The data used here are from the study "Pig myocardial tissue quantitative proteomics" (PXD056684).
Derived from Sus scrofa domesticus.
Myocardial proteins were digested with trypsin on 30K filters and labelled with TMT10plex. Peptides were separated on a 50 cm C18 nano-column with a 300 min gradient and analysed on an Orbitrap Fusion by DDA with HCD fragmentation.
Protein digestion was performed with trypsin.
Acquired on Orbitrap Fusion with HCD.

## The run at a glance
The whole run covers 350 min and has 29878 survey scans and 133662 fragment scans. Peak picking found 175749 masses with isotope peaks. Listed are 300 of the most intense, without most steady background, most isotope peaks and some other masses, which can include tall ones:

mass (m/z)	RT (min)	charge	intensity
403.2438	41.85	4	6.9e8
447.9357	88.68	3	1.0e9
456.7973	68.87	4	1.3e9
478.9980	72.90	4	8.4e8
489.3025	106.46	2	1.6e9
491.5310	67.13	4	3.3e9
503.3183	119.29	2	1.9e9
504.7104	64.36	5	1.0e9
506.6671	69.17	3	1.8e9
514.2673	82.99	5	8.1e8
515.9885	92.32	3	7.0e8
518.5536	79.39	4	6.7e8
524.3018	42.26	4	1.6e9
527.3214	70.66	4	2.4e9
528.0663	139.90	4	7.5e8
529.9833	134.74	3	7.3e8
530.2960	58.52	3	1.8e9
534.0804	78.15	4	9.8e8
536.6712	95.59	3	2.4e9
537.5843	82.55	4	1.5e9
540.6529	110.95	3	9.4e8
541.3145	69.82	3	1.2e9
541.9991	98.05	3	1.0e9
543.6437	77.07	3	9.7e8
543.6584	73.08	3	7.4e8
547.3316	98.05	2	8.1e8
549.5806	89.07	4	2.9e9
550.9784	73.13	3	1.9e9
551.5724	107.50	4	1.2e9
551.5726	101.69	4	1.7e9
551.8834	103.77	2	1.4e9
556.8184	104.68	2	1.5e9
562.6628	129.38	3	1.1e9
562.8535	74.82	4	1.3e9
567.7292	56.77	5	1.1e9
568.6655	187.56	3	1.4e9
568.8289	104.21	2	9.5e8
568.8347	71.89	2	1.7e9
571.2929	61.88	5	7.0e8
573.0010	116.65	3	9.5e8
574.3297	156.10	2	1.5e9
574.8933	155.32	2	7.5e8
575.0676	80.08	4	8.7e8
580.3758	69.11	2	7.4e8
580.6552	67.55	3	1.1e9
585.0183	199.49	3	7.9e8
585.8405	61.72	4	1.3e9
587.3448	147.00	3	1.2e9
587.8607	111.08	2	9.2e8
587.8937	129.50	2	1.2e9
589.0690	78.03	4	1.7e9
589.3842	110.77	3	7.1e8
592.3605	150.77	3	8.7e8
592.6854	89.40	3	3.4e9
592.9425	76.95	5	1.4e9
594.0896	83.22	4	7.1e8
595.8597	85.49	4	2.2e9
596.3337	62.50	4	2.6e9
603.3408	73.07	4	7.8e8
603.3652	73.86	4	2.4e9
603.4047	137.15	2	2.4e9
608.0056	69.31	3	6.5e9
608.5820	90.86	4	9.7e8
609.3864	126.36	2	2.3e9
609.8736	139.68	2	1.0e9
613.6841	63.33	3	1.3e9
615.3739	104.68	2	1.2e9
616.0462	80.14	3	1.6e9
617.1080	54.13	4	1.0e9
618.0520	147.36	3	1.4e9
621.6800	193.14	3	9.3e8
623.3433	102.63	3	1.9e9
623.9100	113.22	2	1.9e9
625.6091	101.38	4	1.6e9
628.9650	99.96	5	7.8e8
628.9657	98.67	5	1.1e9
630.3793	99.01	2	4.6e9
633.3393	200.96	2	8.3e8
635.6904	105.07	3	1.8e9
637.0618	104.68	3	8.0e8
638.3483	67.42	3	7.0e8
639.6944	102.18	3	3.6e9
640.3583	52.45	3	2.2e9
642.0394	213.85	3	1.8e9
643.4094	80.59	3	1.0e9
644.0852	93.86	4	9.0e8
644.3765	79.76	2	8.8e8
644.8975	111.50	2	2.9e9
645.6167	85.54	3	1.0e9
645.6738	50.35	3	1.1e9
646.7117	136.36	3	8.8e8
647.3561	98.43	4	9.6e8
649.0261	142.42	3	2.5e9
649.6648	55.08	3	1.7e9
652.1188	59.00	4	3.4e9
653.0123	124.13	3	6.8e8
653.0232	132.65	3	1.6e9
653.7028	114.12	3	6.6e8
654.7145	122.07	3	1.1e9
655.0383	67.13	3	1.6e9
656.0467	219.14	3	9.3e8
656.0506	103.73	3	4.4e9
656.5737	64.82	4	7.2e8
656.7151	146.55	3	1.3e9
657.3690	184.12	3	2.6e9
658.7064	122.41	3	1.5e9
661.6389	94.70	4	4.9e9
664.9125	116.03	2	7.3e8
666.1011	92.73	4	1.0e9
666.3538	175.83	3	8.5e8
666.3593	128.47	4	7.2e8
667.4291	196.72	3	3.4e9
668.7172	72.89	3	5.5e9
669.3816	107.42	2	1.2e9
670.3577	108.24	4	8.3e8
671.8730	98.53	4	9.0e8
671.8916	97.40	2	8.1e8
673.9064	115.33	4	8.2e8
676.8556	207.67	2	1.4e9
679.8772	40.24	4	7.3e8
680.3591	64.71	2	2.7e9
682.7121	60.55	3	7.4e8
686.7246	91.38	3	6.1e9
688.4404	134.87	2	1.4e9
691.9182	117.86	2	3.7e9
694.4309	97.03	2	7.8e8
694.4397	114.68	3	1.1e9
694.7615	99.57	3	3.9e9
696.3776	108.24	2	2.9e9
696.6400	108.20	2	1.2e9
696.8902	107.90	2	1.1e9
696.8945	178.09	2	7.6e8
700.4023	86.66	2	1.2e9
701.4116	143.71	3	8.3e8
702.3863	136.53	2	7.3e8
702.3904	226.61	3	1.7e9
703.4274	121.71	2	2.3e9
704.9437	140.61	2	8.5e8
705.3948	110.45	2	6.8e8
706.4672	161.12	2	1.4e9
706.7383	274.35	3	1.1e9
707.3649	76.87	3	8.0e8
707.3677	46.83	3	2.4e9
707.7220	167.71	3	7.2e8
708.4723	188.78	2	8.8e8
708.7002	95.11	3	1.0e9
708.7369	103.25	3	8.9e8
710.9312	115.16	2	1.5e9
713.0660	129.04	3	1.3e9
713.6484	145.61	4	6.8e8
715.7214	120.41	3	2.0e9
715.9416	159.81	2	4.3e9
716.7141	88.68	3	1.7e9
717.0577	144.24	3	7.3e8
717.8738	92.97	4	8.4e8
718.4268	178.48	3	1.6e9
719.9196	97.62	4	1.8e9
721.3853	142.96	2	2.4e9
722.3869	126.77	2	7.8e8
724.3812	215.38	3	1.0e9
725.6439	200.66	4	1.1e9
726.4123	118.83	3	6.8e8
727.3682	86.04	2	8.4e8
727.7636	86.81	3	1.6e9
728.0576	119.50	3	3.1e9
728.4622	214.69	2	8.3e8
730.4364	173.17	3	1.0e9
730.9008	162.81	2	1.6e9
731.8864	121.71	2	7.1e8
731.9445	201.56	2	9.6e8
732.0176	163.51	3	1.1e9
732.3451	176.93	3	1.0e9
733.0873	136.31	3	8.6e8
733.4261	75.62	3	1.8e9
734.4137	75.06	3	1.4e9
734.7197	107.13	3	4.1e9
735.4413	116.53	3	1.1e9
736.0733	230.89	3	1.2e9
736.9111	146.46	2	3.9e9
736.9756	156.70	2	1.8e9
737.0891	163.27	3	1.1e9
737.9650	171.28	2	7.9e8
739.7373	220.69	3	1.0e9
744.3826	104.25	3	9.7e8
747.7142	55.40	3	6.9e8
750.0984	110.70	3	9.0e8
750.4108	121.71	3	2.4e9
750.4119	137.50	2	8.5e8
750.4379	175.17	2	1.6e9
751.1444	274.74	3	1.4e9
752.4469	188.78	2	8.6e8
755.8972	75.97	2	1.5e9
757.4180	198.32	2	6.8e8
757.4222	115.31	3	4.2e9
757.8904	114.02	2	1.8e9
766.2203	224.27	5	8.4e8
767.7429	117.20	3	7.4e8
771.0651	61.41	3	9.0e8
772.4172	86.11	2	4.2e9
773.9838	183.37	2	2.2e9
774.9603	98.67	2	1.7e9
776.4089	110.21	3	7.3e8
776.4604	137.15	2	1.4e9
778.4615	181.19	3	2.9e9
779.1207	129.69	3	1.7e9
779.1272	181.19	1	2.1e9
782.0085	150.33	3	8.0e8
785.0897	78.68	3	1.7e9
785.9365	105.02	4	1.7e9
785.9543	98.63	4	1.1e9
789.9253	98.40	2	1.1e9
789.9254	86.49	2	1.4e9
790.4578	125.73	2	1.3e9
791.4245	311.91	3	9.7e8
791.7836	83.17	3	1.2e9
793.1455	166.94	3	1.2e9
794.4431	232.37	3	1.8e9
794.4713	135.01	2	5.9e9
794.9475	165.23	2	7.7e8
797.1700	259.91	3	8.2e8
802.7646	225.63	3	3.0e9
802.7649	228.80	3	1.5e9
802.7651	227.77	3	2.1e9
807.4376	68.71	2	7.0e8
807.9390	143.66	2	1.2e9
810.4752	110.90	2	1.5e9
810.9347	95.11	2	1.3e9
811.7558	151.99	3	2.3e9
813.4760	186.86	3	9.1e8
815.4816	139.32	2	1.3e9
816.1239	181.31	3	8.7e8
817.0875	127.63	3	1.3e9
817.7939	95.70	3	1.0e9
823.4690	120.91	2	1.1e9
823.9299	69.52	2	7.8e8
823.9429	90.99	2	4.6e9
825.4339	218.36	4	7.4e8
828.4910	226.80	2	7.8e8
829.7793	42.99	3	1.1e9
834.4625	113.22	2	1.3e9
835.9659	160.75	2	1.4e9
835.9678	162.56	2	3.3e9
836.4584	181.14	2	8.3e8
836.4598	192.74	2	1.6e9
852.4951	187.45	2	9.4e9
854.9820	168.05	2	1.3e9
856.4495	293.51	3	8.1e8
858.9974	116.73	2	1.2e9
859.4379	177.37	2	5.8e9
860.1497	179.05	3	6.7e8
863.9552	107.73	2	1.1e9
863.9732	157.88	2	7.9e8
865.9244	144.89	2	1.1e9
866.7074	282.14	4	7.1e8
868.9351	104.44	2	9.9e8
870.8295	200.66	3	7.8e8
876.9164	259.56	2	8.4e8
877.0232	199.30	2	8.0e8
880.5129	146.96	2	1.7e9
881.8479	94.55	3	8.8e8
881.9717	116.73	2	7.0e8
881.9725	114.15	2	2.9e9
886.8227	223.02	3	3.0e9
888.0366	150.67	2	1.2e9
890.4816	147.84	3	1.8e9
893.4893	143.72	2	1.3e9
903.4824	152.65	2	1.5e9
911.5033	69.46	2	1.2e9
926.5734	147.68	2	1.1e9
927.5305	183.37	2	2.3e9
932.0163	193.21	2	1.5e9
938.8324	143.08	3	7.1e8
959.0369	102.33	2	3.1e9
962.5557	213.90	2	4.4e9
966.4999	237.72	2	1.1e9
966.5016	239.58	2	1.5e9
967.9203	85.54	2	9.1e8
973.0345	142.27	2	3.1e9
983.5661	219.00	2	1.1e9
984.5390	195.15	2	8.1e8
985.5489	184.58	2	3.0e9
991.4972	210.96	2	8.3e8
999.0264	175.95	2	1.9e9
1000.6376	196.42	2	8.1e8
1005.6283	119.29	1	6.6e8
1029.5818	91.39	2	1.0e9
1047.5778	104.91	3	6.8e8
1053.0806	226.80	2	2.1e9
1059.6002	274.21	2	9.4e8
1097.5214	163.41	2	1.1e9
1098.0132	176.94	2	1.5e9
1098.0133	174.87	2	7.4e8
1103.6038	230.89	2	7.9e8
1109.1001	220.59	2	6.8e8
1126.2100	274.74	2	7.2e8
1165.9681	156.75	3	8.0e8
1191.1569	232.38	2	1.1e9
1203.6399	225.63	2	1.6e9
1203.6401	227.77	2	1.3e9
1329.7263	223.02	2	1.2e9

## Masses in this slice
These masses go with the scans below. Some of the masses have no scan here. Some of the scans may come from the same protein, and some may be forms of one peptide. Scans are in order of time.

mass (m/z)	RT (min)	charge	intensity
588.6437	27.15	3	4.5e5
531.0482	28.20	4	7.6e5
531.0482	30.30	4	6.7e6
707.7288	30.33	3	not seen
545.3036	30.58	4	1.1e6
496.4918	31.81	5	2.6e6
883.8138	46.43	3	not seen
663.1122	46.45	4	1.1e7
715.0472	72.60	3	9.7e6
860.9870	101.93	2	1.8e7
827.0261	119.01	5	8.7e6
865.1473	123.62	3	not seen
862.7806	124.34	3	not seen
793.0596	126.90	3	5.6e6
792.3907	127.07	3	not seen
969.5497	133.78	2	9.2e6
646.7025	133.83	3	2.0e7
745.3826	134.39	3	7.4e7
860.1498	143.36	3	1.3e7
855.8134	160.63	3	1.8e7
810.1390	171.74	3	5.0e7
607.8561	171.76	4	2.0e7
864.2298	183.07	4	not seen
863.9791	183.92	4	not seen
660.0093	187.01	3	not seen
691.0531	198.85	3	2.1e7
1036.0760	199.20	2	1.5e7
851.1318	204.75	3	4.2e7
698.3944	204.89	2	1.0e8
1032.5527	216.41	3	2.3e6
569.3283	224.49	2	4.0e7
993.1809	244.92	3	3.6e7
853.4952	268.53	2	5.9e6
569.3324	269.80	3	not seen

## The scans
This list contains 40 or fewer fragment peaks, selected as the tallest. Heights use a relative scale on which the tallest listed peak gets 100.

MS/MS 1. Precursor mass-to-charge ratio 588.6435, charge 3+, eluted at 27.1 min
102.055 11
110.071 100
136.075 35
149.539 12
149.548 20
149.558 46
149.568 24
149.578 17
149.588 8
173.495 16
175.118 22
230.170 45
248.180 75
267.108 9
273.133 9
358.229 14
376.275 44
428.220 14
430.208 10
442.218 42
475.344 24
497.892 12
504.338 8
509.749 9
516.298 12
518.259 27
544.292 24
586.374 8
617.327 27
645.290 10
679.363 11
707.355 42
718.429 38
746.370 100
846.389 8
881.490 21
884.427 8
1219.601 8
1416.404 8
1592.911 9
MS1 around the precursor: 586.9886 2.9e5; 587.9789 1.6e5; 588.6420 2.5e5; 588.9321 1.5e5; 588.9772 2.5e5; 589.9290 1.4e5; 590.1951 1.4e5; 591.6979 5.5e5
Peptide: [+229.1629]-QC[+57.0215]VEHYNEVK[+229.1629]
P(correct): 99%
Protein: NADH dehydrogenase [ubiquinone] 1 alpha subcomplex subunit 10, mitochondrial (A0A480VND1)
Explained peaks:
- immonium E, 102.055
- immonium H, 110.071
- immonium Y, 136.075
- whole tag, 230.170
- internal-EH, 267.108
- b1, 358.229
- y1, 376.275
- b5++, 442.218
- y2, 475.344
- b2, 518.259
- y3-H2O, 586.374
- b3, 617.327
- b8++, 645.290
- y4, 718.429
- b4, 746.370
- y5, 881.490

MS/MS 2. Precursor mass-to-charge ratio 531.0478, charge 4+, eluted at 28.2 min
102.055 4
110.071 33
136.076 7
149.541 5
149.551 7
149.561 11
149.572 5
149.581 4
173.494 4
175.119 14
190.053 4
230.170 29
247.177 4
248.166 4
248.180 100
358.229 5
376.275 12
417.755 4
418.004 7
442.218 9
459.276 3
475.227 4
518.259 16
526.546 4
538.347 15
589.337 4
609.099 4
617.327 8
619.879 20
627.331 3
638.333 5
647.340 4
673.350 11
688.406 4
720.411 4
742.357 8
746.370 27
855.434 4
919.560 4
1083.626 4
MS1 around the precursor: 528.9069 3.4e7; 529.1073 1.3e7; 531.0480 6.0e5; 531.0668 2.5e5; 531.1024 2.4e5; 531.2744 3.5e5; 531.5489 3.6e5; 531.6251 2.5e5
Compared with scan 1, the neutral mass is about 357.25 Da heavier. Recurring here: that scan's b1, b2, b3, b4, b5++ and y1.
Peptide: [+229.1629]-QC[+57.0215]VEHYNEVK[+229.1629]K[+229.1629]
P(correct): 99%
Protein: NADH dehydrogenase [ubiquinone] 1 alpha subcomplex subunit 10, mitochondrial (A0A480VND1)
Explained peaks:
- immonium E, 102.055
- immonium H, 110.071
- immonium Y, 136.076
- whole tag, 230.170
- b1, 358.229
- y1, 376.275
- b5++, 442.218
- y7+++, 459.276
- b2, 518.259
- precursor-H2O++++, 526.546
- y5++, 538.347
- a3, 589.337
- b3, 617.327
- y6++, 619.879
- y7++, 688.406
- b4, 746.370

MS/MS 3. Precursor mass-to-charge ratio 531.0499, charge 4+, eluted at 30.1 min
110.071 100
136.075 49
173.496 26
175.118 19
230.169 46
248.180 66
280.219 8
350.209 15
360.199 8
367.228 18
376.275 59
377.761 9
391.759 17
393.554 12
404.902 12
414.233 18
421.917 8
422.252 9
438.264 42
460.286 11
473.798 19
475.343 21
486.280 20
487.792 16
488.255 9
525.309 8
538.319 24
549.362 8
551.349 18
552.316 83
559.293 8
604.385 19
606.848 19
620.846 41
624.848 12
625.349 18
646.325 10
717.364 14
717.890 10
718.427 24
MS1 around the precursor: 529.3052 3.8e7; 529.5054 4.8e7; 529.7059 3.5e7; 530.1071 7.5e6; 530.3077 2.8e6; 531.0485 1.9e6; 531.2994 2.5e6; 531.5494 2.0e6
Against scan 1, this peptide measures about 357.26 Da heavier. The peaks in common include scan 1's y1, y2 and y4. Shifted by that mass, divided by the ion's charge: that scan's b5++ to 620.846 (b6++ here).
Peptide: [+229.1629]-K[+229.1629]QC[+57.0215]VEHYNEVK[+229.1629]
P(correct): 99%
Protein: NADH dehydrogenase [ubiquinone] 1 alpha subcomplex subunit 10, mitochondrial (A0A480VND1)
Explained peaks:
- immonium H, 110.071
- immonium Y, 136.075
- whole tag, 230.169
- y1, 376.275
- b6+++, 414.233
- b3++, 438.264
- y2, 475.343
- b4++, 487.792
- b5++, 552.316
- y3, 604.385
- b6++, 620.846
- y4, 718.427

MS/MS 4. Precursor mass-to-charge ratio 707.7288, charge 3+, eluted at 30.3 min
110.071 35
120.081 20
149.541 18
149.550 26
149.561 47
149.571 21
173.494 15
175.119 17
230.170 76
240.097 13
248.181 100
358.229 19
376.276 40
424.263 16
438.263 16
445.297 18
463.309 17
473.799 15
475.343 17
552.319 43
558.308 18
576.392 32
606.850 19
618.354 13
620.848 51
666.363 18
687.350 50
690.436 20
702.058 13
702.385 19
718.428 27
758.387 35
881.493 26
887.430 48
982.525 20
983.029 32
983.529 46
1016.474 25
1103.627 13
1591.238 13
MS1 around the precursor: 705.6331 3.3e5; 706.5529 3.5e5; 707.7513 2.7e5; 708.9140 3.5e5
Same neutral mass as scan 3, in a different charge state and at about the same time. Recurring here: scan 3's b3++, b5++, b6++, y1, y2 and y4.
Peptide: [+229.1629]-K[+229.1629]QC[+57.0215]VEHYNEVK[+229.1629]
P(correct): 99%
Protein: NADH dehydrogenase [ubiquinone] 1 alpha subcomplex subunit 10, mitochondrial (A0A480VND1)
Explained peaks:
- immonium H, 110.071
- whole tag, 230.170
- y1, 376.276
- b3++, 438.263
- y2, 475.343
- b5++, 552.319
- b6++, 620.848
- precursor-NH3+++, 702.058
- b7++, 702.385
- y4, 718.428
- y5, 881.493
- b5, 1103.627

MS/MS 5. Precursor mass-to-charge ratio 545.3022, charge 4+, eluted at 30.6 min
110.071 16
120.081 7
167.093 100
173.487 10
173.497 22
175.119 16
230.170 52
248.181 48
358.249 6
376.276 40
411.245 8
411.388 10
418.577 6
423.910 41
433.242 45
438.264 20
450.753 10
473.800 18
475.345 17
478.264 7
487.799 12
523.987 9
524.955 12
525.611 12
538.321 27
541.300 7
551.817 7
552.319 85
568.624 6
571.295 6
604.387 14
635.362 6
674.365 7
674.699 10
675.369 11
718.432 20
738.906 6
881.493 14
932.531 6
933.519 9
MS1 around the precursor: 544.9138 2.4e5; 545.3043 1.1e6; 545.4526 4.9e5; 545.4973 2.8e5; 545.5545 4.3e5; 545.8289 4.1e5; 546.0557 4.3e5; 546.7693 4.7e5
Relative to scan 3, this peptide measures about 57.01 Da heavier. The peaks in common include that scan's b3++, b4++, b5++, y1, y2, y3 and y4. Shifted by that mass, divided by the ion's charge: that scan's b6+++ to 433.242.
Peptide: [+229.1629]-K[+229.1629]QC[+57.0215]VEH[+57.0215]YNEVK[+229.1629]
P(correct): 90%
Protein: NADH dehydrogenase [ubiquinone] 1 alpha subcomplex subunit 10, mitochondrial (A0A480VND1)
Explained peaks:
- immonium H, 110.071
- whole tag, 230.170
- b2++, 358.249
- y1, 376.276
- b6+++, 433.242
- b3++, 438.264
- y2, 475.345
- b4++, 487.799
- b8+++, 525.611
- b5++, 552.319
- b9+++, 568.624
- y3, 604.387
- y4, 718.432
- y5, 881.493

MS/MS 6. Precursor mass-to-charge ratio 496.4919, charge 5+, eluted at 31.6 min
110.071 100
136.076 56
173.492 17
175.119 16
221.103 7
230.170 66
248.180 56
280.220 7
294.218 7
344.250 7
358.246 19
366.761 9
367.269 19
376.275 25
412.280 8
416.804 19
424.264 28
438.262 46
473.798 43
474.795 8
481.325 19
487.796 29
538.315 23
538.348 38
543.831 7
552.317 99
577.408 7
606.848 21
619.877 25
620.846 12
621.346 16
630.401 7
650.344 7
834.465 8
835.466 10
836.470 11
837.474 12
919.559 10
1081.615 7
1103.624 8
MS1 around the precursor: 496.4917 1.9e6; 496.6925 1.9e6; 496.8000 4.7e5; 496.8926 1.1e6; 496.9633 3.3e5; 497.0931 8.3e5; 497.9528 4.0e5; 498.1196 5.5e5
Against scan 5, the neutral mass is about 300.24 Da heavier. Recurring here: scan 5's b2++, b3++, b4++, b5++ and y1.
Peptide: [+229.1629]-K[+229.1629]QC[+57.0215]VEHYNEVK[+229.1629]K[+229.1629]
P(correct): 99%
Protein: NADH dehydrogenase [ubiquinone] 1 alpha subcomplex subunit 10, mitochondrial (A0A480VND1)
Explained peaks:
- immonium H, 110.071
- immonium Y, 136.076
- whole tag, 230.170
- b1++, 294.218
- b2++, 358.246
- y2++, 367.269
- y1, 376.275
- y3++, 416.804
- b3++, 438.262
- y4++, 481.325
- b4++, 487.796
- y5++, 538.348
- b5++, 552.317
- y6++, 619.877
- b6++, 620.846
- b6++ isotope, 621.346
- b5, 1103.624

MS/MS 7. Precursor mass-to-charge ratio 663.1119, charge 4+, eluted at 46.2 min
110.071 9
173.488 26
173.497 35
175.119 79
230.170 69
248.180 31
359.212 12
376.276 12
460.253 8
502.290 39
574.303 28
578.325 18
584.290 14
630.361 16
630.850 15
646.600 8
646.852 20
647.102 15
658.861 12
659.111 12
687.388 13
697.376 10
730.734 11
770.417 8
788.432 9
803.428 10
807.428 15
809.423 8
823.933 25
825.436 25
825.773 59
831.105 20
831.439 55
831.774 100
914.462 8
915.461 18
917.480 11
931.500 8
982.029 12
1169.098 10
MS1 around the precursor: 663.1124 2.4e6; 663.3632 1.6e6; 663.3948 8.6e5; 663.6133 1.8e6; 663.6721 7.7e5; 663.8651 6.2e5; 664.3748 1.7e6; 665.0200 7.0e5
Peptide: [+229.1629]-EGSALTEGAK[+229.1629]EDK[+229.1629]GEVADR
P(correct): 90%
Protein: Protein 4.1 (A0A4X1VLH0)
Explained peaks:
- y1, 175.119
- whole tag, 230.170
- b1, 359.212
- y4, 460.253
- y7++, 502.290
- b4, 574.303
- y12+++, 578.325
- precursor-NH3++++, 658.861
- precursor-NH3++++ isotope, 659.111
- b5, 687.388
- b15+++, 730.734
- b6-H2O, 770.417
- b6, 788.432
- b12++, 823.933
- b18+++, 825.773
- b7, 917.480
- y13++, 931.500
- y14++, 982.029

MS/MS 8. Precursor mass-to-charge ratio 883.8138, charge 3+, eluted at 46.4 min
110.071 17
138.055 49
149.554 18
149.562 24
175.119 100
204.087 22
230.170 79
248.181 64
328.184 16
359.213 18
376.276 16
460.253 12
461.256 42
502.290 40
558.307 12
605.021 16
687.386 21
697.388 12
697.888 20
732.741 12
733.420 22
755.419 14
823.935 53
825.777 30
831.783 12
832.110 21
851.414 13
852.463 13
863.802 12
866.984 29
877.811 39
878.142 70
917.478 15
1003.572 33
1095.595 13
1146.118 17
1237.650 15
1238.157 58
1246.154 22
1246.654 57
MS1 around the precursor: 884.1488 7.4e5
The same neutral mass as scan 7, in a different charge state and at about the same time. Recurring here: scan 7's b1, b5, b7, b12++, y1, y4 and y7++.
Peptide: [+229.1629]-EGSALTEGAK[+229.1629]EDK[+229.1629]GEVADR
P(correct): 90%
Protein: Protein 4.1 (A0A4X1VLH0)
Explained peaks:
- y1, 175.119
- whole tag, 230.170
- b1, 359.213
- y4, 460.253
- y7++, 502.290
- b5, 687.386
- b12++, 823.935
- y12++, 866.984
- precursor-H2O+++, 877.811
- precursor-NH3+++, 878.142
- b7, 917.478
- y7, 1003.572
- b15++, 1095.595
- y18++, 1146.118
- b18++, 1238.157

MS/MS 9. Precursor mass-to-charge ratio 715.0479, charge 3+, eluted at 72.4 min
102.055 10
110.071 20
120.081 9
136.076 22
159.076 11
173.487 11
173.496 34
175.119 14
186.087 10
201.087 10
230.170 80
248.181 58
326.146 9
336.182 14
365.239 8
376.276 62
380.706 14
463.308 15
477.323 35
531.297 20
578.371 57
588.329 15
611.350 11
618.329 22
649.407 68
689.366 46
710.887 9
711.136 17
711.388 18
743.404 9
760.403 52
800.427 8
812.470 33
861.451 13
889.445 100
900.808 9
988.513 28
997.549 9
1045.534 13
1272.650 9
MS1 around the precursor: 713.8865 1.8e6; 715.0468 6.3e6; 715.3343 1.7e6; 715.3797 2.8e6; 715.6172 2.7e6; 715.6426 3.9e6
Peptide: [+229.1629]-DSVSAAEVGTGQYATTK[+229.1629]
P(correct): 99%
Protein: Protein 4.1 (A0A4X1VLH0)
Explained peaks:
- immonium E, 102.055
- immonium Y, 136.076
- internal-SA, 159.076
- internal-GQ, 186.087
- internal-AE, 201.087
- whole tag, 230.170
- y1, 376.276
- y2, 477.323
- b3, 531.297
- y3, 578.371
- b4, 618.329
- y4, 649.407
- b5, 689.366
- b6, 760.403
- y5, 812.470
- a7, 861.451
- b7, 889.445
- b8, 988.513
- y7, 997.549
- b9, 1045.534

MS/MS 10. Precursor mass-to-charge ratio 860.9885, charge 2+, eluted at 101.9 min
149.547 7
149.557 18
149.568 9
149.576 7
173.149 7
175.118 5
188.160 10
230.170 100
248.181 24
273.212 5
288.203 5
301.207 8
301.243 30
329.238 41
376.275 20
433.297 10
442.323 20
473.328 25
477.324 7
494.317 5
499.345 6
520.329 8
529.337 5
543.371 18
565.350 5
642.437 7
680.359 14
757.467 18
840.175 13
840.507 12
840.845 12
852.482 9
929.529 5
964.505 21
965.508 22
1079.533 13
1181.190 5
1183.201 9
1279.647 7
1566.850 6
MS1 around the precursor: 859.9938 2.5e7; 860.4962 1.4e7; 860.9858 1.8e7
Peptide: [+229.1629]-VITVDGNIC[+57.0215]SGK[+229.1629]
P(correct): 99%
Protein: NADH dehydrogenase [ubiquinone] 1 alpha subcomplex subunit 10, mitochondrial (A0A480VND1)
Explained peaks:
- whole tag, 230.170
- a1, 301.243
- b1, 329.238
- y1, 376.275
- y2, 433.297
- b2, 442.323
- y3, 520.329
- b3, 543.371
- b4, 642.437
- y4, 680.359
- b5, 757.467
- y7, 964.505
- y7 isotope, 965.508
- y8, 1079.533
- y10, 1279.647

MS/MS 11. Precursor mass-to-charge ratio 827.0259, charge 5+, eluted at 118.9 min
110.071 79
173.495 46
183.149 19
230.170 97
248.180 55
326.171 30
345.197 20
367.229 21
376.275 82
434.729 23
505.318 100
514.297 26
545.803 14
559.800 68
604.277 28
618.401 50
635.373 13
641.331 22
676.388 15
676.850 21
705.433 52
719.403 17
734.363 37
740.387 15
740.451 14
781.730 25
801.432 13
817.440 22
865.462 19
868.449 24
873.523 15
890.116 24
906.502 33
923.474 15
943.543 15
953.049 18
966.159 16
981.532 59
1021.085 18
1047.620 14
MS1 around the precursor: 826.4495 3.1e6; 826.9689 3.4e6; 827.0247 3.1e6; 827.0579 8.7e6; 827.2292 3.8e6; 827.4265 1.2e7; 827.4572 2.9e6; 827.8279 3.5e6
Peptide: [+229.1629]-HFPEAGIHYADSTTGDGK[+229.1629]PLDVQLSGNC[+57.0215]SLEK[+229.1629]
P(correct): 99%
Protein: NADH dehydrogenase [ubiquinone] 1 alpha subcomplex subunit 10, mitochondrial (A0A480VND1)
Explained peaks:
- immonium H, 110.071
- whole tag, 230.170
- internal-PLD, 326.171
- b1, 367.229
- y1, 376.275
- b6++, 434.729
- y2, 505.318
- b2, 514.297
- b8++, 559.800
- y3, 618.401
- b9++, 641.331
- b10++, 676.850
- y4, 705.433
- b11++, 734.363
- b4, 740.387
- b18+++, 781.730
- y5, 865.462
- b6, 868.449
- b21+++, 890.116
- b7, 981.532

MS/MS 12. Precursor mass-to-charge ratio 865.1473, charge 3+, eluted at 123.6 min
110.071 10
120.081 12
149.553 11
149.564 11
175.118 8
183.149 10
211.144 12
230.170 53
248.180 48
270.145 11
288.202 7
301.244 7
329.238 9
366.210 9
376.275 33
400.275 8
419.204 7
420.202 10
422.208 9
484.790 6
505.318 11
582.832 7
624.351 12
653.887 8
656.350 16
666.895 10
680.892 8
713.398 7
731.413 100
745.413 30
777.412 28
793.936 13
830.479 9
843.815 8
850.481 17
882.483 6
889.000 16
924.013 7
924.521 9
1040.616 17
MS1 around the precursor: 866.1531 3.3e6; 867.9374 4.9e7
Peptide: [+229.1629]-LAARPEEAPM[+15.9949]IEPLVPEEK[+229.1629]
P(correct): 90%
Protein: a variant or close relative of Protein 4.1 (A0A4X1VLH0)
Explained peaks:
- whole tag, 230.170
- y4++, 366.210
- y1, 376.275
- y2, 505.318
- b9++, 582.832
- b10++, 656.350
- y4-H2O, 713.398
- y4, 731.413
- b12++, 777.412
- y5, 830.479
- precursor-CH4SO+++, 843.815
- b14++, 882.483
- y7, 1040.616

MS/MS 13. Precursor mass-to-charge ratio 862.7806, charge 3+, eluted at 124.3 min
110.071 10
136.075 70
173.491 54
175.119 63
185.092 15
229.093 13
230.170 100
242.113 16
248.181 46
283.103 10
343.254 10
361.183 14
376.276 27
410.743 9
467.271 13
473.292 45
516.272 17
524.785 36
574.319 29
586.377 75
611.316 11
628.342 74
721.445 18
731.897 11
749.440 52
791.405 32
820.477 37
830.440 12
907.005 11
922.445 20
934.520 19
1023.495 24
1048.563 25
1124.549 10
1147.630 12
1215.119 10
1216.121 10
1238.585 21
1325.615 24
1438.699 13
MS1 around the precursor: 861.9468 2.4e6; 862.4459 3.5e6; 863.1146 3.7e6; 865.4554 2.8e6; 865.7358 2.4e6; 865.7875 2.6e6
Peptide: [+229.1629]-TFLETSTDTAVTNEWEK[+229.1629]R
P(correct): 60%
Competing matches: anything else (confidence 40%)
Protein: Protein 4.1 (A0A4X1VLH0), if the peptide is right
Explained peaks:
- y1, 175.119
- whole tag, 230.170
- y10++, 731.897
- b8, 1124.549

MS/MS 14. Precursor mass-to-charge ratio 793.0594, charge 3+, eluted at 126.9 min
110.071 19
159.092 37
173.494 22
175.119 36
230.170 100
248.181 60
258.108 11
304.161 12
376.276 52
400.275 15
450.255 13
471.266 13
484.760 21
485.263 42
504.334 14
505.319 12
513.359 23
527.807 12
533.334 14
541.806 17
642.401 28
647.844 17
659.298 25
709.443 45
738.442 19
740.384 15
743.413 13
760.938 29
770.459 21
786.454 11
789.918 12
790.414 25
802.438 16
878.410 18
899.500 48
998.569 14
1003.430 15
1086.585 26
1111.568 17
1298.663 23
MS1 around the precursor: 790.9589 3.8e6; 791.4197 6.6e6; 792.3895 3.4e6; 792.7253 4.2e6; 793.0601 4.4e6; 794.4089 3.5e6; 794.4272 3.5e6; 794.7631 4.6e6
Peptide: [+229.1629]-AVLEQEVMATASQEPEEER at M+2
P(correct): 99%
Protein: Protein 4.1 (A0A4X1VLH0)
Explained peaks:
- y1, 175.119
- whole tag, 230.170
- y2, 304.161
- b2, 400.275
- b3, 513.359
- b4, 642.401
- y5, 659.298
- b5, 770.459
- b6, 899.500
- b7, 998.569
- y8, 1003.430

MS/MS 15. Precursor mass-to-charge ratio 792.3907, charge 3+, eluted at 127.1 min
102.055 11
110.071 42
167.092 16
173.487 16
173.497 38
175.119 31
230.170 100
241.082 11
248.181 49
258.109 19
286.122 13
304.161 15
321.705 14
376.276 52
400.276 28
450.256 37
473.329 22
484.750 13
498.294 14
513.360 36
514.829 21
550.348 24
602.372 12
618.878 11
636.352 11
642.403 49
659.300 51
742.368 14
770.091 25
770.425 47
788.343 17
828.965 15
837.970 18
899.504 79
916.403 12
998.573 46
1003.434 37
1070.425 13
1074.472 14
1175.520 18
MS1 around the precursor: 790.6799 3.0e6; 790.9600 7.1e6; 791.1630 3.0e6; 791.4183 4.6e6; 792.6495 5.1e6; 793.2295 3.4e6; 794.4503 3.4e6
Peptide: [+229.1629]-AVLEQEVMATASQEPEEER
P(correct): 99%
Protein: Protein 4.1 (A0A4X1VLH0)
Explained peaks:
- immonium E, 102.055
- y1, 175.119
- whole tag, 230.170
- y2, 304.161
- b2, 400.276
- b3, 513.360
- b4, 642.403
- y5, 659.300
- y6, 788.343
- b6, 899.504
- y7, 916.403
- b7, 998.573
- y8, 1003.434
- y9, 1074.472
- y10, 1175.520

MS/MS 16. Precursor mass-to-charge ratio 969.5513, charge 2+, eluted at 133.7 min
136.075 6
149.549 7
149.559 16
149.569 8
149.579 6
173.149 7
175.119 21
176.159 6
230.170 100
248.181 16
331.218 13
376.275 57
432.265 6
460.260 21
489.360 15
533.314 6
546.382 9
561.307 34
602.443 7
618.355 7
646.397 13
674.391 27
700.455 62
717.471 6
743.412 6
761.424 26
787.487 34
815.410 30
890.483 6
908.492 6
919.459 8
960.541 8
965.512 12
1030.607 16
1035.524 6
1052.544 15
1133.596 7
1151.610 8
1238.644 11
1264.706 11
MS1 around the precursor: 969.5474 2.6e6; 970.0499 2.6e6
Peptide: [+229.1629]-TETISFGSVSPGGIK[+229.1629]
P(correct): 99%
Protein: Protein 4.1 (A0A4X1VLH0)
Explained peaks:
- whole tag, 230.170
- b1, 331.218
- y1, 376.275
- a2, 432.265
- b2, 460.260
- y2, 489.360
- a3, 533.314
- y3, 546.382
- b3, 561.307
- a4, 646.397
- b4, 674.391
- y5, 700.455
- b5-H2O, 743.412
- b5, 761.424
- y6, 787.487
- b6-H2O, 890.483
- b6, 908.492
- precursor-H2O++, 960.541
- b7, 965.512
- y9, 1030.607
- b8, 1052.544
- b9-H2O, 1133.596
- b9, 1151.610
- b10, 1238.644
- y11, 1264.706

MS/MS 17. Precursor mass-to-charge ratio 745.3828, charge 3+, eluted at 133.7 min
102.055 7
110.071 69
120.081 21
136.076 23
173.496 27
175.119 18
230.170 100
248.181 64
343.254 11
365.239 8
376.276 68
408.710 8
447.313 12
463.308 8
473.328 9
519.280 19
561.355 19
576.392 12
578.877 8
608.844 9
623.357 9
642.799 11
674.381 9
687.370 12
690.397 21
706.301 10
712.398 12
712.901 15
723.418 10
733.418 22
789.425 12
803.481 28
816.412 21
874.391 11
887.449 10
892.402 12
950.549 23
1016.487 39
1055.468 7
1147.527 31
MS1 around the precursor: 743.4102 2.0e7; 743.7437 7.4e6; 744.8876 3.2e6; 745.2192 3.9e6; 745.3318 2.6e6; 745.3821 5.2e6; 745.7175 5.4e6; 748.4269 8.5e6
Peptide: [+229.1629]-GMTPAEAEMHFLENAK[+229.1629]
P(correct): 99%
Protein: Protein 4.1 (A0A4X1VLH0)
Explained peaks:
- immonium E, 102.055
- immonium H, 110.071
- immonium F, 120.081
- whole tag, 230.170
- y1, 376.276
- y2, 447.313
- b3, 519.280
- y3, 561.355
- b10++, 642.799
- b5, 687.370
- y4, 690.397
- y5, 803.481
- b6, 816.412
- b7, 887.449
- y6, 950.549
- b8, 1016.487
- b9, 1147.527

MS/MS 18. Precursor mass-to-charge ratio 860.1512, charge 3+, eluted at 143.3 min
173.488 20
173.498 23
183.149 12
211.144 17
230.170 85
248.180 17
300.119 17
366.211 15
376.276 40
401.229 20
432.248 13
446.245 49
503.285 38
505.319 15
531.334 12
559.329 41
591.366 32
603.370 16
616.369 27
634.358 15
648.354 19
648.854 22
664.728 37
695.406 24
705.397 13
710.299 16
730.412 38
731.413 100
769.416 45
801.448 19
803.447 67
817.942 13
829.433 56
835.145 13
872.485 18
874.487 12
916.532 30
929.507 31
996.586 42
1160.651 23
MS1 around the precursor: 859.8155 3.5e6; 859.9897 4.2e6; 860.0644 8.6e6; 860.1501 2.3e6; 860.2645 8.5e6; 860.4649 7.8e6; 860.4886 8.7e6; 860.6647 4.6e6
Peptide: [+229.1629]-LAARPEEAPMIEPLVPEEK[+229.1629] at M+1
P(correct): 99%
Protein: a variant or close relative of Protein 4.1 (A0A4X1VLH0)
Explained peaks:
- whole tag, 230.170
- y4++, 366.211
- y1, 376.276
- y2, 505.319
- y3, 634.358
- b10++, 648.354
- b10++ isotope, 648.854
- y4, 731.413
- b12++, 769.416
- b13++, 817.942
- b14++, 874.487

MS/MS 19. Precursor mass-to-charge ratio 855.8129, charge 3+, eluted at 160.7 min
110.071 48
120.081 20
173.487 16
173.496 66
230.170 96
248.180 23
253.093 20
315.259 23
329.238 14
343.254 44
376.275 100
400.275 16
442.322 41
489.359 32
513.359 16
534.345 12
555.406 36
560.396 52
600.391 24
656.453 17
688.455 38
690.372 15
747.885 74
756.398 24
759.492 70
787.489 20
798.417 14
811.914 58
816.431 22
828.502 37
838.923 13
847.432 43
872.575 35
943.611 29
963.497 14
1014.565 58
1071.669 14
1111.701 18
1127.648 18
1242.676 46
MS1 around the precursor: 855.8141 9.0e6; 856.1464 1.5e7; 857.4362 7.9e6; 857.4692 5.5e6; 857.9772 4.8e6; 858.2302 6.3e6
Peptide: [+229.1629]-IVITGDADIDHDQALAQAIK[+229.1629]
P(correct): 99%
Protein: Protein 4.1 (A0A4X1VLH0)
Explained peaks:
- immonium H, 110.071
- whole tag, 230.170
- internal-DH, 253.093
- a1, 315.259
- b1, 343.254
- y1, 376.275
- b2, 442.322
- y2, 489.359
- b3, 555.406
- y3, 560.396
- b4, 656.453
- y4, 688.455
- b11++, 690.372
- b12++, 747.885
- y5, 759.492
- b13++, 811.914
- b6, 828.502
- b14-NH3++, 838.923
- b14++, 847.432
- y6, 872.575
- y7, 943.611
- b8, 1014.565
- y8, 1071.669
- b9, 1127.648
- b10, 1242.676

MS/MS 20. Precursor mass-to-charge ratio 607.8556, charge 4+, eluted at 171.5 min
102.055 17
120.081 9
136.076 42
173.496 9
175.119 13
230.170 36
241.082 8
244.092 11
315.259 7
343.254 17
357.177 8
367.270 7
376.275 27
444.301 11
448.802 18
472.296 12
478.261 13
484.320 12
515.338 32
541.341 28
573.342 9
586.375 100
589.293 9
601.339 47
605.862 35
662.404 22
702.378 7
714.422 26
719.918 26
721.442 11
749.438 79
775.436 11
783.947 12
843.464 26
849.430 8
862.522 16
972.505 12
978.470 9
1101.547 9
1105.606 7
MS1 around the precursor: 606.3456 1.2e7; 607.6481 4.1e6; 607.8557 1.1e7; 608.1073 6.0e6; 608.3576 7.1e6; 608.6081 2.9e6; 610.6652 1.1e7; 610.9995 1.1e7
Peptide: [+229.1629]-ITAAYLQDIENAYK[+229.1629]K[+229.1629]
P(correct): 99%
Protein: NADH dehydrogenase [ubiquinone] 1 alpha subcomplex subunit 10, mitochondrial (A0A480VND1)
Explained peaks:
- immonium E, 102.055
- immonium Y, 136.076
- whole tag, 230.170
- internal-QD, 244.092
- a1, 315.259
- b1, 343.254
- internal-LQD, 357.177
- y2++, 367.270
- y1, 376.275
- b2, 444.301
- y3++, 448.802
- y4++, 484.320
- b3, 515.338
- y5++, 541.341
- b4, 586.375
- y6++, 605.862
- y7++, 662.404
- y8++, 719.918
- a5, 721.442
- b5, 749.438
- y9-NH3++, 775.436
- y9++, 783.947
- b6, 862.522
- b8, 1105.606

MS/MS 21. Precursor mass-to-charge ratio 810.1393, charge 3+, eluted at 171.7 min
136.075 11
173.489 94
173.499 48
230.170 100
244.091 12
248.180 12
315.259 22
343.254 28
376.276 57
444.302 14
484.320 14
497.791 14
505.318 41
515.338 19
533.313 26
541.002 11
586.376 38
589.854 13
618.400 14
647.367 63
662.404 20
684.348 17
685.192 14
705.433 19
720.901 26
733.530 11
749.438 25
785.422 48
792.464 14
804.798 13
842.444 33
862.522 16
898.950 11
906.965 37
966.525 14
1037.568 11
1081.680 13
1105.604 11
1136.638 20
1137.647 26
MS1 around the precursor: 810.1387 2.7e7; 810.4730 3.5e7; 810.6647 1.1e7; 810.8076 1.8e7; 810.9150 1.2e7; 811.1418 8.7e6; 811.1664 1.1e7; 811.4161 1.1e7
Same neutral mass as scan 20, at another charge and at about the same time. Shared peaks include scan 20's b3, b4, b5, b6, b8, y1, y4++ and y7++.
Peptide: [+229.1629]-ITAAYLQDIENAYK[+229.1629]K[+229.1629]
P(correct): 99%
Protein: NADH dehydrogenase [ubiquinone] 1 alpha subcomplex subunit 10, mitochondrial (A0A480VND1)
Explained peaks:
- immonium Y, 136.075
- whole tag, 230.170
- a1, 315.259
- b1, 343.254
- y1, 376.276
- b2, 444.302
- y4++, 484.320
- b3, 515.338
- b4, 586.376
- y7++, 662.404
- y2, 733.530
- b5, 749.438
- b6, 862.522
- y5, 1081.680
- b8, 1105.604

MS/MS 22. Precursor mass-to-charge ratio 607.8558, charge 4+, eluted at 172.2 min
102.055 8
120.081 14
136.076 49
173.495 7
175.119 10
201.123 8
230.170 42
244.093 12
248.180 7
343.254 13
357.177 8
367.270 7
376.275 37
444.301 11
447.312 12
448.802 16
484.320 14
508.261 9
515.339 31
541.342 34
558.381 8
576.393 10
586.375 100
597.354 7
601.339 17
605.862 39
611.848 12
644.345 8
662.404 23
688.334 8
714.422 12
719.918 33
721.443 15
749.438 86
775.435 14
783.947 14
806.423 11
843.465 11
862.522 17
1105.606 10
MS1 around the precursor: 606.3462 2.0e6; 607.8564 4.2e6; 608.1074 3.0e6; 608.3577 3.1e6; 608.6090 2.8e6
Same precursor as scan 20. Shared peaks include scan 20's y2++, y3++, y4++, y5++, y6++, y7++, y8++ and y9++.
Peptide: [+229.1629]-ITAAYLQDIENAYK[+229.1629]K[+229.1629]
P(correct): 99%
Protein: NADH dehydrogenase [ubiquinone] 1 alpha subcomplex subunit 10, mitochondrial (A0A480VND1)
Explained peaks:
- immonium E, 102.055
- immonium Y, 136.076
- whole tag, 230.170
- internal-QD, 244.093
- b1, 343.254
- internal-LQD, 357.177
- y2++, 367.270
- y1, 376.275
- b2, 444.301
- y3++, 448.802
- y4++, 484.320
- b3, 515.339
- y5++, 541.342
- a4, 558.381
- b4, 586.375
- y6-NH3++, 597.354
- y6++, 605.862
- y7++, 662.404
- y8++, 719.918
- a5, 721.443
- b5, 749.438
- y9-NH3++, 775.435
- y9++, 783.947
- b6, 862.522
- b8, 1105.606

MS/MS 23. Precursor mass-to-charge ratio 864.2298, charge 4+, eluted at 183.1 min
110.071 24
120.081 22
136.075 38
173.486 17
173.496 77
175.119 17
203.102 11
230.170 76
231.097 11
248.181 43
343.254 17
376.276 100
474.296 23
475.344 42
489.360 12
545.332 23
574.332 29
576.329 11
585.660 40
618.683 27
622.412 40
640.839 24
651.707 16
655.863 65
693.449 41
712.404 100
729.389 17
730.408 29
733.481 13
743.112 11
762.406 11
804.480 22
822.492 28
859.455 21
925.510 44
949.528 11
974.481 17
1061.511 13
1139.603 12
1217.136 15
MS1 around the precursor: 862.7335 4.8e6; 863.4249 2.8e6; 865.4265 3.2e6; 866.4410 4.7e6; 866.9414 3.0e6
Peptide: [+229.1629]-K[+229.1629]VTAC[+57.0215]EYLPPHVVVYVDVPVPEIQSR at M+1
P(correct): 90%
Protein: NADH dehydrogenase [ubiquinone] 1 alpha subcomplex subunit 10, mitochondrial (A0A480VND1)
Explained peaks:
- immonium H, 110.071
- immonium Y, 136.075
- y1, 175.119
- whole tag, 230.170
- b6++, 574.332
- b11+++, 585.660
- b12+++, 618.683
- b13+++, 651.707
- b7++, 655.863
- b8++, 712.404
- y6, 729.389
- y8, 925.510
- y10, 1139.603

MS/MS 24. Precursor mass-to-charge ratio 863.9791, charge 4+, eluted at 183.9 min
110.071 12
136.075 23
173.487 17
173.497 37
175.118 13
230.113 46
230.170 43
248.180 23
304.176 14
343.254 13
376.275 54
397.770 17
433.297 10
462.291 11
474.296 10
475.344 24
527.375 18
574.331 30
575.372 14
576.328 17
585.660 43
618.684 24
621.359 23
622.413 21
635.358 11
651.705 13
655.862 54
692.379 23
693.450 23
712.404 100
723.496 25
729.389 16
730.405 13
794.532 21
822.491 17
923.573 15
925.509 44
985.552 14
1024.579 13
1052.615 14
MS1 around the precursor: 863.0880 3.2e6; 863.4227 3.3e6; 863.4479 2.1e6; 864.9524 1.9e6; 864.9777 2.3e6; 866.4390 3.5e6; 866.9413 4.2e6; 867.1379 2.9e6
Peptide: [+229.1629]-K[+229.1629]VTAC[+57.0215]EYLPPHVVVYVDVPVPEIQSR
P(correct): 90%
Protein: NADH dehydrogenase [ubiquinone] 1 alpha subcomplex subunit 10, mitochondrial (A0A480VND1)
Explained peaks:
- immonium H, 110.071
- immonium Y, 136.075
- y1, 175.118
- whole tag, 230.170
- b6++, 574.331
- b11+++, 585.660
- b12+++, 618.684
- b13+++, 651.705
- b7++, 655.862
- b8++, 712.404
- y6, 729.389
- y8, 925.509
- y9, 1024.579

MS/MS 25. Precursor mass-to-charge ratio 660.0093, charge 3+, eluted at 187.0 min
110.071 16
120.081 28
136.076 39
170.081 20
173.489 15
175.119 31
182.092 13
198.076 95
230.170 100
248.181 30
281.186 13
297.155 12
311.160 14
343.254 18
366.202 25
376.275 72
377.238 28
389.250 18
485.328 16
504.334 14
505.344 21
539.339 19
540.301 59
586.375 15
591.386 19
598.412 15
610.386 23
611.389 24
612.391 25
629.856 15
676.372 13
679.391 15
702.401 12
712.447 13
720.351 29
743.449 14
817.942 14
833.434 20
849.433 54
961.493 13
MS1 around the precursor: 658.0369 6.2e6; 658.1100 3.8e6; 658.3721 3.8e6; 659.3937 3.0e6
Peptide: [+229.1629]-FYPPDPAQLSEDITR
P(correct): 99%
Protein: Protein 4.1 (A0A4X1VLH0)
Explained peaks:
- immonium F, 120.081
- immonium Y, 136.076
- y1, 175.119
- whole tag, 230.170
- internal-PAQ, 297.155
- b1, 377.238
- y3, 389.250
- b2, 540.301
- y6, 720.351
- y7, 833.434
- b5, 849.433
- y8, 961.493

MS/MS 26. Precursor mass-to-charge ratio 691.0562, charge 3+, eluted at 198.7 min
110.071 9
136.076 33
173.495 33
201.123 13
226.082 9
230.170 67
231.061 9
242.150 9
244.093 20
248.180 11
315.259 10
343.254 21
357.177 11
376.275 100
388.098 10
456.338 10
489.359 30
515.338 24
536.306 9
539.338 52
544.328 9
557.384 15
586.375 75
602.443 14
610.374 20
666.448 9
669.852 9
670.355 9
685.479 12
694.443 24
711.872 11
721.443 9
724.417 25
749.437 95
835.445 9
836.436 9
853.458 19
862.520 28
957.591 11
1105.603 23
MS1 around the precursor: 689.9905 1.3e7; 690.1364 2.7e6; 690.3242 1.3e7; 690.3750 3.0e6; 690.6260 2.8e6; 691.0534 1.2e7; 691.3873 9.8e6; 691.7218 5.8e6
Compared with scan 20, this peptide measures about 357.25 Da lighter. The peaks in common include scan 20's b1, b3, b4, b5, b6, b8 and y1.
Peptide: [+229.1629]-ITAAYLQDIENAYK[+229.1629]
P(correct): 99%
Protein: NADH dehydrogenase [ubiquinone] 1 alpha subcomplex subunit 10, mitochondrial (A0A480VND1)
Explained peaks:
- immonium Y, 136.076
- whole tag, 230.170
- internal-LQ, 242.150
- internal-QD, 244.093
- a1, 315.259
- b1, 343.254
- internal-LQD, 357.177
- y1, 376.275
- b3, 515.338
- y2, 539.338
- b4, 586.375
- y3, 610.374
- a5, 721.443
- y4, 724.417
- b5, 749.437
- y5-H2O, 835.445
- y5-NH3, 836.436
- y5, 853.458
- b6, 862.520
- b8, 1105.603

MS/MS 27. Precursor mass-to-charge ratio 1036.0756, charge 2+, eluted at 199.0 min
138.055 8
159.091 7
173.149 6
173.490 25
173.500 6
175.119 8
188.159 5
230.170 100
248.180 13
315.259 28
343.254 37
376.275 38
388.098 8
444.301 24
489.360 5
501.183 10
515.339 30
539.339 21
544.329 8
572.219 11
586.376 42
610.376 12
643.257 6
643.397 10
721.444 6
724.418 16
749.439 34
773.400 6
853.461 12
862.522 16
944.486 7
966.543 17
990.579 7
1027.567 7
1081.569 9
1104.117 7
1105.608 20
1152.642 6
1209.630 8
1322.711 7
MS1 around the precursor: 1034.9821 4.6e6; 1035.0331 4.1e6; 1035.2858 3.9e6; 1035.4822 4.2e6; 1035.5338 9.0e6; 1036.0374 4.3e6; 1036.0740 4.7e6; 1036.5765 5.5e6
Same neutral mass as scan 26, in a different charge state and at about the same time. The peaks in common include that scan's b5, b6, b8, y1, y2, y3, y4 and y5.
Peptide: [+229.1629]-ITAAYLQDIENAYK[+229.1629]
P(correct): 99%
Protein: NADH dehydrogenase [ubiquinone] 1 alpha subcomplex subunit 10, mitochondrial (A0A480VND1)
Explained peaks:
- whole tag, 230.170
- a1, 315.259
- b1, 343.254
- y1, 376.275
- b2, 444.301
- b3, 515.339
- y2, 539.339
- b4, 586.376
- y3, 610.376
- a5, 721.444
- y4, 724.418
- b5, 749.439
- y5, 853.461
- b6, 862.522
- y6, 966.543
- b7, 990.579
- precursor-NH3++, 1027.567
- y7, 1081.569
- b8, 1105.608
- y8, 1209.630
- y9, 1322.711

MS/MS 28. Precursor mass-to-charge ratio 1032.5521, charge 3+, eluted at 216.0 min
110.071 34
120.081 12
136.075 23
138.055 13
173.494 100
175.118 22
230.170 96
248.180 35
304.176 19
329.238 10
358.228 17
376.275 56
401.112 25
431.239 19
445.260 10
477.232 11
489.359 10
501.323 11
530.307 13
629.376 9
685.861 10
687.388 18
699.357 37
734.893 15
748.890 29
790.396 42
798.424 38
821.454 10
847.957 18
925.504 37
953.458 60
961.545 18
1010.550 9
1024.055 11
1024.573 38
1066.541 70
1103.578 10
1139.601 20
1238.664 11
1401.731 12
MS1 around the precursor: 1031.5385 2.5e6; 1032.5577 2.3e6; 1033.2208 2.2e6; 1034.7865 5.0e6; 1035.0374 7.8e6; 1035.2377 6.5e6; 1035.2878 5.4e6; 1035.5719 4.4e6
Against scan 24, the neutral mass is about 357.25 Da lighter. Recurring here: that scan's y1, y8 and y9.
Peptide: [+229.1629]-VTAC[+57.0215]EYLPPHVVVYVDVPVPEIQSR
P(correct): 99%
Protein: NADH dehydrogenase [ubiquinone] 1 alpha subcomplex subunit 10, mitochondrial (A0A480VND1)
Explained peaks:
- immonium H, 110.071
- immonium Y, 136.075
- y1, 175.118
- whole tag, 230.170
- b1, 329.238
- internal-PPHV, 431.239
- internal-VYVD, 477.232
- b3, 501.323
- internal-PPHVV, 530.307
- internal-PPHVVV, 629.376
- b10++, 699.357
- b11++, 748.890
- b5, 790.396
- b12++, 798.424
- b13++, 847.957
- y8, 925.504
- b6, 953.458
- y9, 1024.573
- b7, 1066.541
- y10, 1139.601
- y11, 1238.664
- y12, 1401.731

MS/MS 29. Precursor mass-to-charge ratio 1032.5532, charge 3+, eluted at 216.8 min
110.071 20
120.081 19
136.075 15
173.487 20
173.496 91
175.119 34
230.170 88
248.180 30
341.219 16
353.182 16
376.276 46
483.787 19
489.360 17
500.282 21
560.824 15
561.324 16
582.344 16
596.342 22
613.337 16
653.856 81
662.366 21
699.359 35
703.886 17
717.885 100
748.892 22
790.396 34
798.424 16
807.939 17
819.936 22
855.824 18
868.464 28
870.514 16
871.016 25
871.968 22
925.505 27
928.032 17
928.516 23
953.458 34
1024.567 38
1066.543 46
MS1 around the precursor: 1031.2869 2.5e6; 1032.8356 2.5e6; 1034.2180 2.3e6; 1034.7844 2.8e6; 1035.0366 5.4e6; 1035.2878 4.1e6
Same precursor as scan 28. The peaks in common include scan 28's b6, b7, b10++, b11++, b12++, y1, y8 and y9.
Peptide: [+229.1629]-VTAC[+57.0215]EYLPPHVVVYVDVPVPEIQSR
P(correct): 90%
Protein: NADH dehydrogenase [ubiquinone] 1 alpha subcomplex subunit 10, mitochondrial (A0A480VND1)
Explained peaks:
- immonium H, 110.071
- immonium Y, 136.075
- y1, 175.119
- whole tag, 230.170
- b10++, 699.359
- b11++, 748.892
- b5, 790.396
- b12++, 798.424
- y8, 925.505
- b6, 953.458
- y9, 1024.567
- b7, 1066.543

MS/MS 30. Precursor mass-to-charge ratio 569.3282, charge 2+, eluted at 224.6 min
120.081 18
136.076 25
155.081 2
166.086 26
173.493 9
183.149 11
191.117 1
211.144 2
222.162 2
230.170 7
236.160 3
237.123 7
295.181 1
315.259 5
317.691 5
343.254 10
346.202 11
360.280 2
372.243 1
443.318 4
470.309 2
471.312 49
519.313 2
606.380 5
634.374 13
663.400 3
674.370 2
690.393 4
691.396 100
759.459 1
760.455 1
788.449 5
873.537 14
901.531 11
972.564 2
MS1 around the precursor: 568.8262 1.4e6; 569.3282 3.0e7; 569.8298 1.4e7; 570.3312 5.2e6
Peptide: [+229.1629]-LQYGPLAF
P(correct): 99%
Protein: NADH dehydrogenase [ubiquinone] 1 alpha subcomplex subunit 10, mitochondrial (A0A480VND1)
Explained peaks:
- immonium F, 120.081
- immonium Y, 136.076
- internal-GP, 155.081
- y1, 166.086
- internal-PL-CO, 183.149
- internal-PL, 211.144
- whole tag, 230.170
- y2, 237.123
- a1, 315.259
- b1, 343.254
- a2, 443.318
- b2, 471.312
- a3, 606.380
- b3, 634.374
- a4, 663.400
- b4-NH3, 674.370
- b4, 691.396
- a5, 760.455
- b5, 788.449
- a6, 873.537
- b6, 901.531
- b7, 972.564

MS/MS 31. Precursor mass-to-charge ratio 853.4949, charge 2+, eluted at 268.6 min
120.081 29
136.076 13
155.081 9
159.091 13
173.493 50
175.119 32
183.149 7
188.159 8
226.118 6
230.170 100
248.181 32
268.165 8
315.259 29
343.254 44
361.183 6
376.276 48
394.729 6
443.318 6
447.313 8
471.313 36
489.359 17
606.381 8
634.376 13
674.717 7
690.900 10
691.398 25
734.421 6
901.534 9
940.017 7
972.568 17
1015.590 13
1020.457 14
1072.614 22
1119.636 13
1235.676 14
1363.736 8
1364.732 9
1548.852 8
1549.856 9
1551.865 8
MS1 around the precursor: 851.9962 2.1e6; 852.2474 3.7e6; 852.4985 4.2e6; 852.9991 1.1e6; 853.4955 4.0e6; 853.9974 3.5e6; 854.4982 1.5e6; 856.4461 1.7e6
Relative to scan 30, this peptide measures about 568.33 Da heavier. The peaks in common include that scan's b1, b2, b3, b4, b6 and b7. Shifted by that mass: that scan's y1 to 734.421 (y6 here).
Peptide: [+229.1629]-LQYGPLAFILGER
P(correct): 99%
Protein: NADH dehydrogenase [ubiquinone] 1 alpha subcomplex subunit 10, mitochondrial (A0A480VND1)
Explained peaks:
- immonium F, 120.081
- immonium Y, 136.076
- internal-GP, 155.081
- y1, 175.119
- whole tag, 230.170
- internal-GPL, 268.165
- a1, 315.259
- b1, 343.254
- y3, 361.183
- a2, 443.318
- b2, 471.313
- a3, 606.381
- b3, 634.376
- b4, 691.398
- y6, 734.421
- b6, 901.534
- b7, 972.568
- y9, 1015.590
- y10, 1072.614
- b8, 1119.636
- y11, 1235.676
- y12, 1363.736
- y12 isotope, 1364.732

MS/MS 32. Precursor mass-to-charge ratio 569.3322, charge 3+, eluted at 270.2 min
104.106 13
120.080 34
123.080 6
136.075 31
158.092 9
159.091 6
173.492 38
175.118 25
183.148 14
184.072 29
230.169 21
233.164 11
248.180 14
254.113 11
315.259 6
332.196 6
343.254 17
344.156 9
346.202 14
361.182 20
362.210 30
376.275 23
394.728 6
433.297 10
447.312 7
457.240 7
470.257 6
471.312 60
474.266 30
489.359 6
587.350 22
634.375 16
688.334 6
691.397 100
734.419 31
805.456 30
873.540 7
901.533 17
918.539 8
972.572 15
The same neutral mass as scan 31, in a different charge state, but 2 min later. Shared peaks include that scan's b2, b3, b4, b6, b7, y1, y3 and y6.
Peptide: [+229.1629]-LQYGPLAFILGER
P(correct): 99%
Protein: NADH dehydrogenase [ubiquinone] 1 alpha subcomplex subunit 10, mitochondrial (A0A480VND1)
Explained peaks:
- immonium F, 120.080
- immonium Y, 136.075
- y1-NH3, 158.092
- y1, 175.118
- whole tag, 230.169
- a1, 315.259
- internal-LAF, 332.196
- b1, 343.254
- y3-NH3, 344.156
- y3, 361.182
- y4-NH3, 457.240
- b2, 471.312
- y4, 474.266
- y5, 587.350
- b3, 634.375
- b4, 691.397
- y6, 734.419
- y7, 805.456
- a6, 873.540
- b6, 901.533
- y8, 918.539
- b7, 972.572

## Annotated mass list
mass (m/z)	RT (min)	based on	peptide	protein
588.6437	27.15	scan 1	[+229.1629]-QC[+57.0215]VEHYNEVK[+229.1629]	NADH dehydrogenase [ubiquinone] 1 alpha subcomplex subunit 10, mitochondrial (A0A480VND1)
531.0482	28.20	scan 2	[+229.1629]-QC[+57.0215]VEHYNEVK[+229.1629]K[+229.1629]	NADH dehydrogenase [ubiquinone] 1 alpha subcomplex subunit 10, mitochondrial (A0A480VND1)
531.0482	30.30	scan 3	[+229.1629]-K[+229.1629]QC[+57.0215]VEHYNEVK[+229.1629]	NADH dehydrogenase [ubiquinone] 1 alpha subcomplex subunit 10, mitochondrial (A0A480VND1)
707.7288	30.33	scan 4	[+229.1629]-K[+229.1629]QC[+57.0215]VEHYNEVK[+229.1629]	NADH dehydrogenase [ubiquinone] 1 alpha subcomplex subunit 10, mitochondrial (A0A480VND1)
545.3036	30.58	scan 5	[+229.1629]-K[+229.1629]QC[+57.0215]VEH[+57.0215]YNEVK[+229.1629]	NADH dehydrogenase [ubiquinone] 1 alpha subcomplex subunit 10, mitochondrial (A0A480VND1)
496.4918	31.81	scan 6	[+229.1629]-K[+229.1629]QC[+57.0215]VEHYNEVK[+229.1629]K[+229.1629]	NADH dehydrogenase [ubiquinone] 1 alpha subcomplex subunit 10, mitochondrial (A0A480VND1)
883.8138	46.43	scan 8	[+229.1629]-EGSALTEGAK[+229.1629]EDK[+229.1629]GEVADR	Protein 4.1 (A0A4X1VLH0)
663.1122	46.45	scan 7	[+229.1629]-EGSALTEGAK[+229.1629]EDK[+229.1629]GEVADR	Protein 4.1 (A0A4X1VLH0)
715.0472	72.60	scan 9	[+229.1629]-DSVSAAEVGTGQYATTK[+229.1629]	Protein 4.1 (A0A4X1VLH0)
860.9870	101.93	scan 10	[+229.1629]-VITVDGNIC[+57.0215]SGK[+229.1629]	NADH dehydrogenase [ubiquinone] 1 alpha subcomplex subunit 10, mitochondrial (A0A480VND1)
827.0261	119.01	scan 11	[+229.1629]-HFPEAGIHYADSTTGDGK[+229.1629]PLDVQLSGNC[+57.0215]SLEK[+229.1629]	NADH dehydrogenase [ubiquinone] 1 alpha subcomplex subunit 10, mitochondrial (A0A480VND1)
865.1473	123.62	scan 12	[+229.1629]-LAARPEEAPM[+15.9949]IEPLVPEEK[+229.1629]	a variant or close relative of Protein 4.1 (A0A4X1VLH0)
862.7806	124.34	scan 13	[+229.1629]-TFLETSTDTAVTNEWEK[+229.1629]R (uncertain)	Protein 4.1 (A0A4X1VLH0), if the peptide is right
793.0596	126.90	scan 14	[+229.1629]-AVLEQEVMATASQEPEEER at M+2	Protein 4.1 (A0A4X1VLH0)
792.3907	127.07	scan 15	[+229.1629]-AVLEQEVMATASQEPEEER	Protein 4.1 (A0A4X1VLH0)
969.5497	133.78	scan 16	[+229.1629]-TETISFGSVSPGGIK[+229.1629]	Protein 4.1 (A0A4X1VLH0)
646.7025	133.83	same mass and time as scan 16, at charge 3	[+229.1629]-TETISFGSVSPGGIK[+229.1629]	Protein 4.1 (A0A4X1VLH0)
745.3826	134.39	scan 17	[+229.1629]-GMTPAEAEMHFLENAK[+229.1629]	Protein 4.1 (A0A4X1VLH0)
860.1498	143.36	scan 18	[+229.1629]-LAARPEEAPMIEPLVPEEK[+229.1629] at M+1	a variant or close relative of Protein 4.1 (A0A4X1VLH0)
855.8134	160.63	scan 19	[+229.1629]-IVITGDADIDHDQALAQAIK[+229.1629]	Protein 4.1 (A0A4X1VLH0)
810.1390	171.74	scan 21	[+229.1629]-ITAAYLQDIENAYK[+229.1629]K[+229.1629]	NADH dehydrogenase [ubiquinone] 1 alpha subcomplex subunit 10, mitochondrial (A0A480VND1)
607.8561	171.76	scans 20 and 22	[+229.1629]-ITAAYLQDIENAYK[+229.1629]K[+229.1629]	NADH dehydrogenase [ubiquinone] 1 alpha subcomplex subunit 10, mitochondrial (A0A480VND1)
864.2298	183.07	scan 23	[+229.1629]-K[+229.1629]VTAC[+57.0215]EYLPPHVVVYVDVPVPEIQSR at M+1	NADH dehydrogenase [ubiquinone] 1 alpha subcomplex subunit 10, mitochondrial (A0A480VND1)
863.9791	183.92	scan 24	[+229.1629]-K[+229.1629]VTAC[+57.0215]EYLPPHVVVYVDVPVPEIQSR	NADH dehydrogenase [ubiquinone] 1 alpha subcomplex subunit 10, mitochondrial (A0A480VND1)
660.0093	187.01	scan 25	[+229.1629]-FYPPDPAQLSEDITR	Protein 4.1 (A0A4X1VLH0)
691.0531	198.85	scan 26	[+229.1629]-ITAAYLQDIENAYK[+229.1629]	NADH dehydrogenase [ubiquinone] 1 alpha subcomplex subunit 10, mitochondrial (A0A480VND1)
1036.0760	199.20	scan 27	[+229.1629]-ITAAYLQDIENAYK[+229.1629]	NADH dehydrogenase [ubiquinone] 1 alpha subcomplex subunit 10, mitochondrial (A0A480VND1)
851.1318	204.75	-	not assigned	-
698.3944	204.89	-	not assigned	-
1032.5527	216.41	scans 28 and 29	[+229.1629]-VTAC[+57.0215]EYLPPHVVVYVDVPVPEIQSR	NADH dehydrogenase [ubiquinone] 1 alpha subcomplex subunit 10, mitochondrial (A0A480VND1)
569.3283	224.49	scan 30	[+229.1629]-LQYGPLAF	NADH dehydrogenase [ubiquinone] 1 alpha subcomplex subunit 10, mitochondrial (A0A480VND1)
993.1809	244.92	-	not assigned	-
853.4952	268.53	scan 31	[+229.1629]-LQYGPLAFILGER	NADH dehydrogenase [ubiquinone] 1 alpha subcomplex subunit 10, mitochondrial (A0A480VND1)
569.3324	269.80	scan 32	[+229.1629]-LQYGPLAFILGER	NADH dehydrogenase [ubiquinone] 1 alpha subcomplex subunit 10, mitochondrial (A0A480VND1)

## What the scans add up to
- Scans 1, 2, 3, 4, 5, 6, 10, 11, 20, 21, 22, 23, 24, 26, 27, 28, 29, 30, 31 and 32: 12 peptides of NADH dehydrogenase [ubiquinone] 1 alpha subcomplex subunit 10, mitochondrial (A0A480VND1). These scans cover residues 38-50, 61-72, 87-118, 183-219 and 231-245 of its 357 residues.
- Scans 7, 8, 9, 12, 14, 15, 16, 17, 18, 19 and 25: 8 peptides of Protein 4.1 (A0A4X1VLH0) or of its close relatives. Scan 13 may belong here too.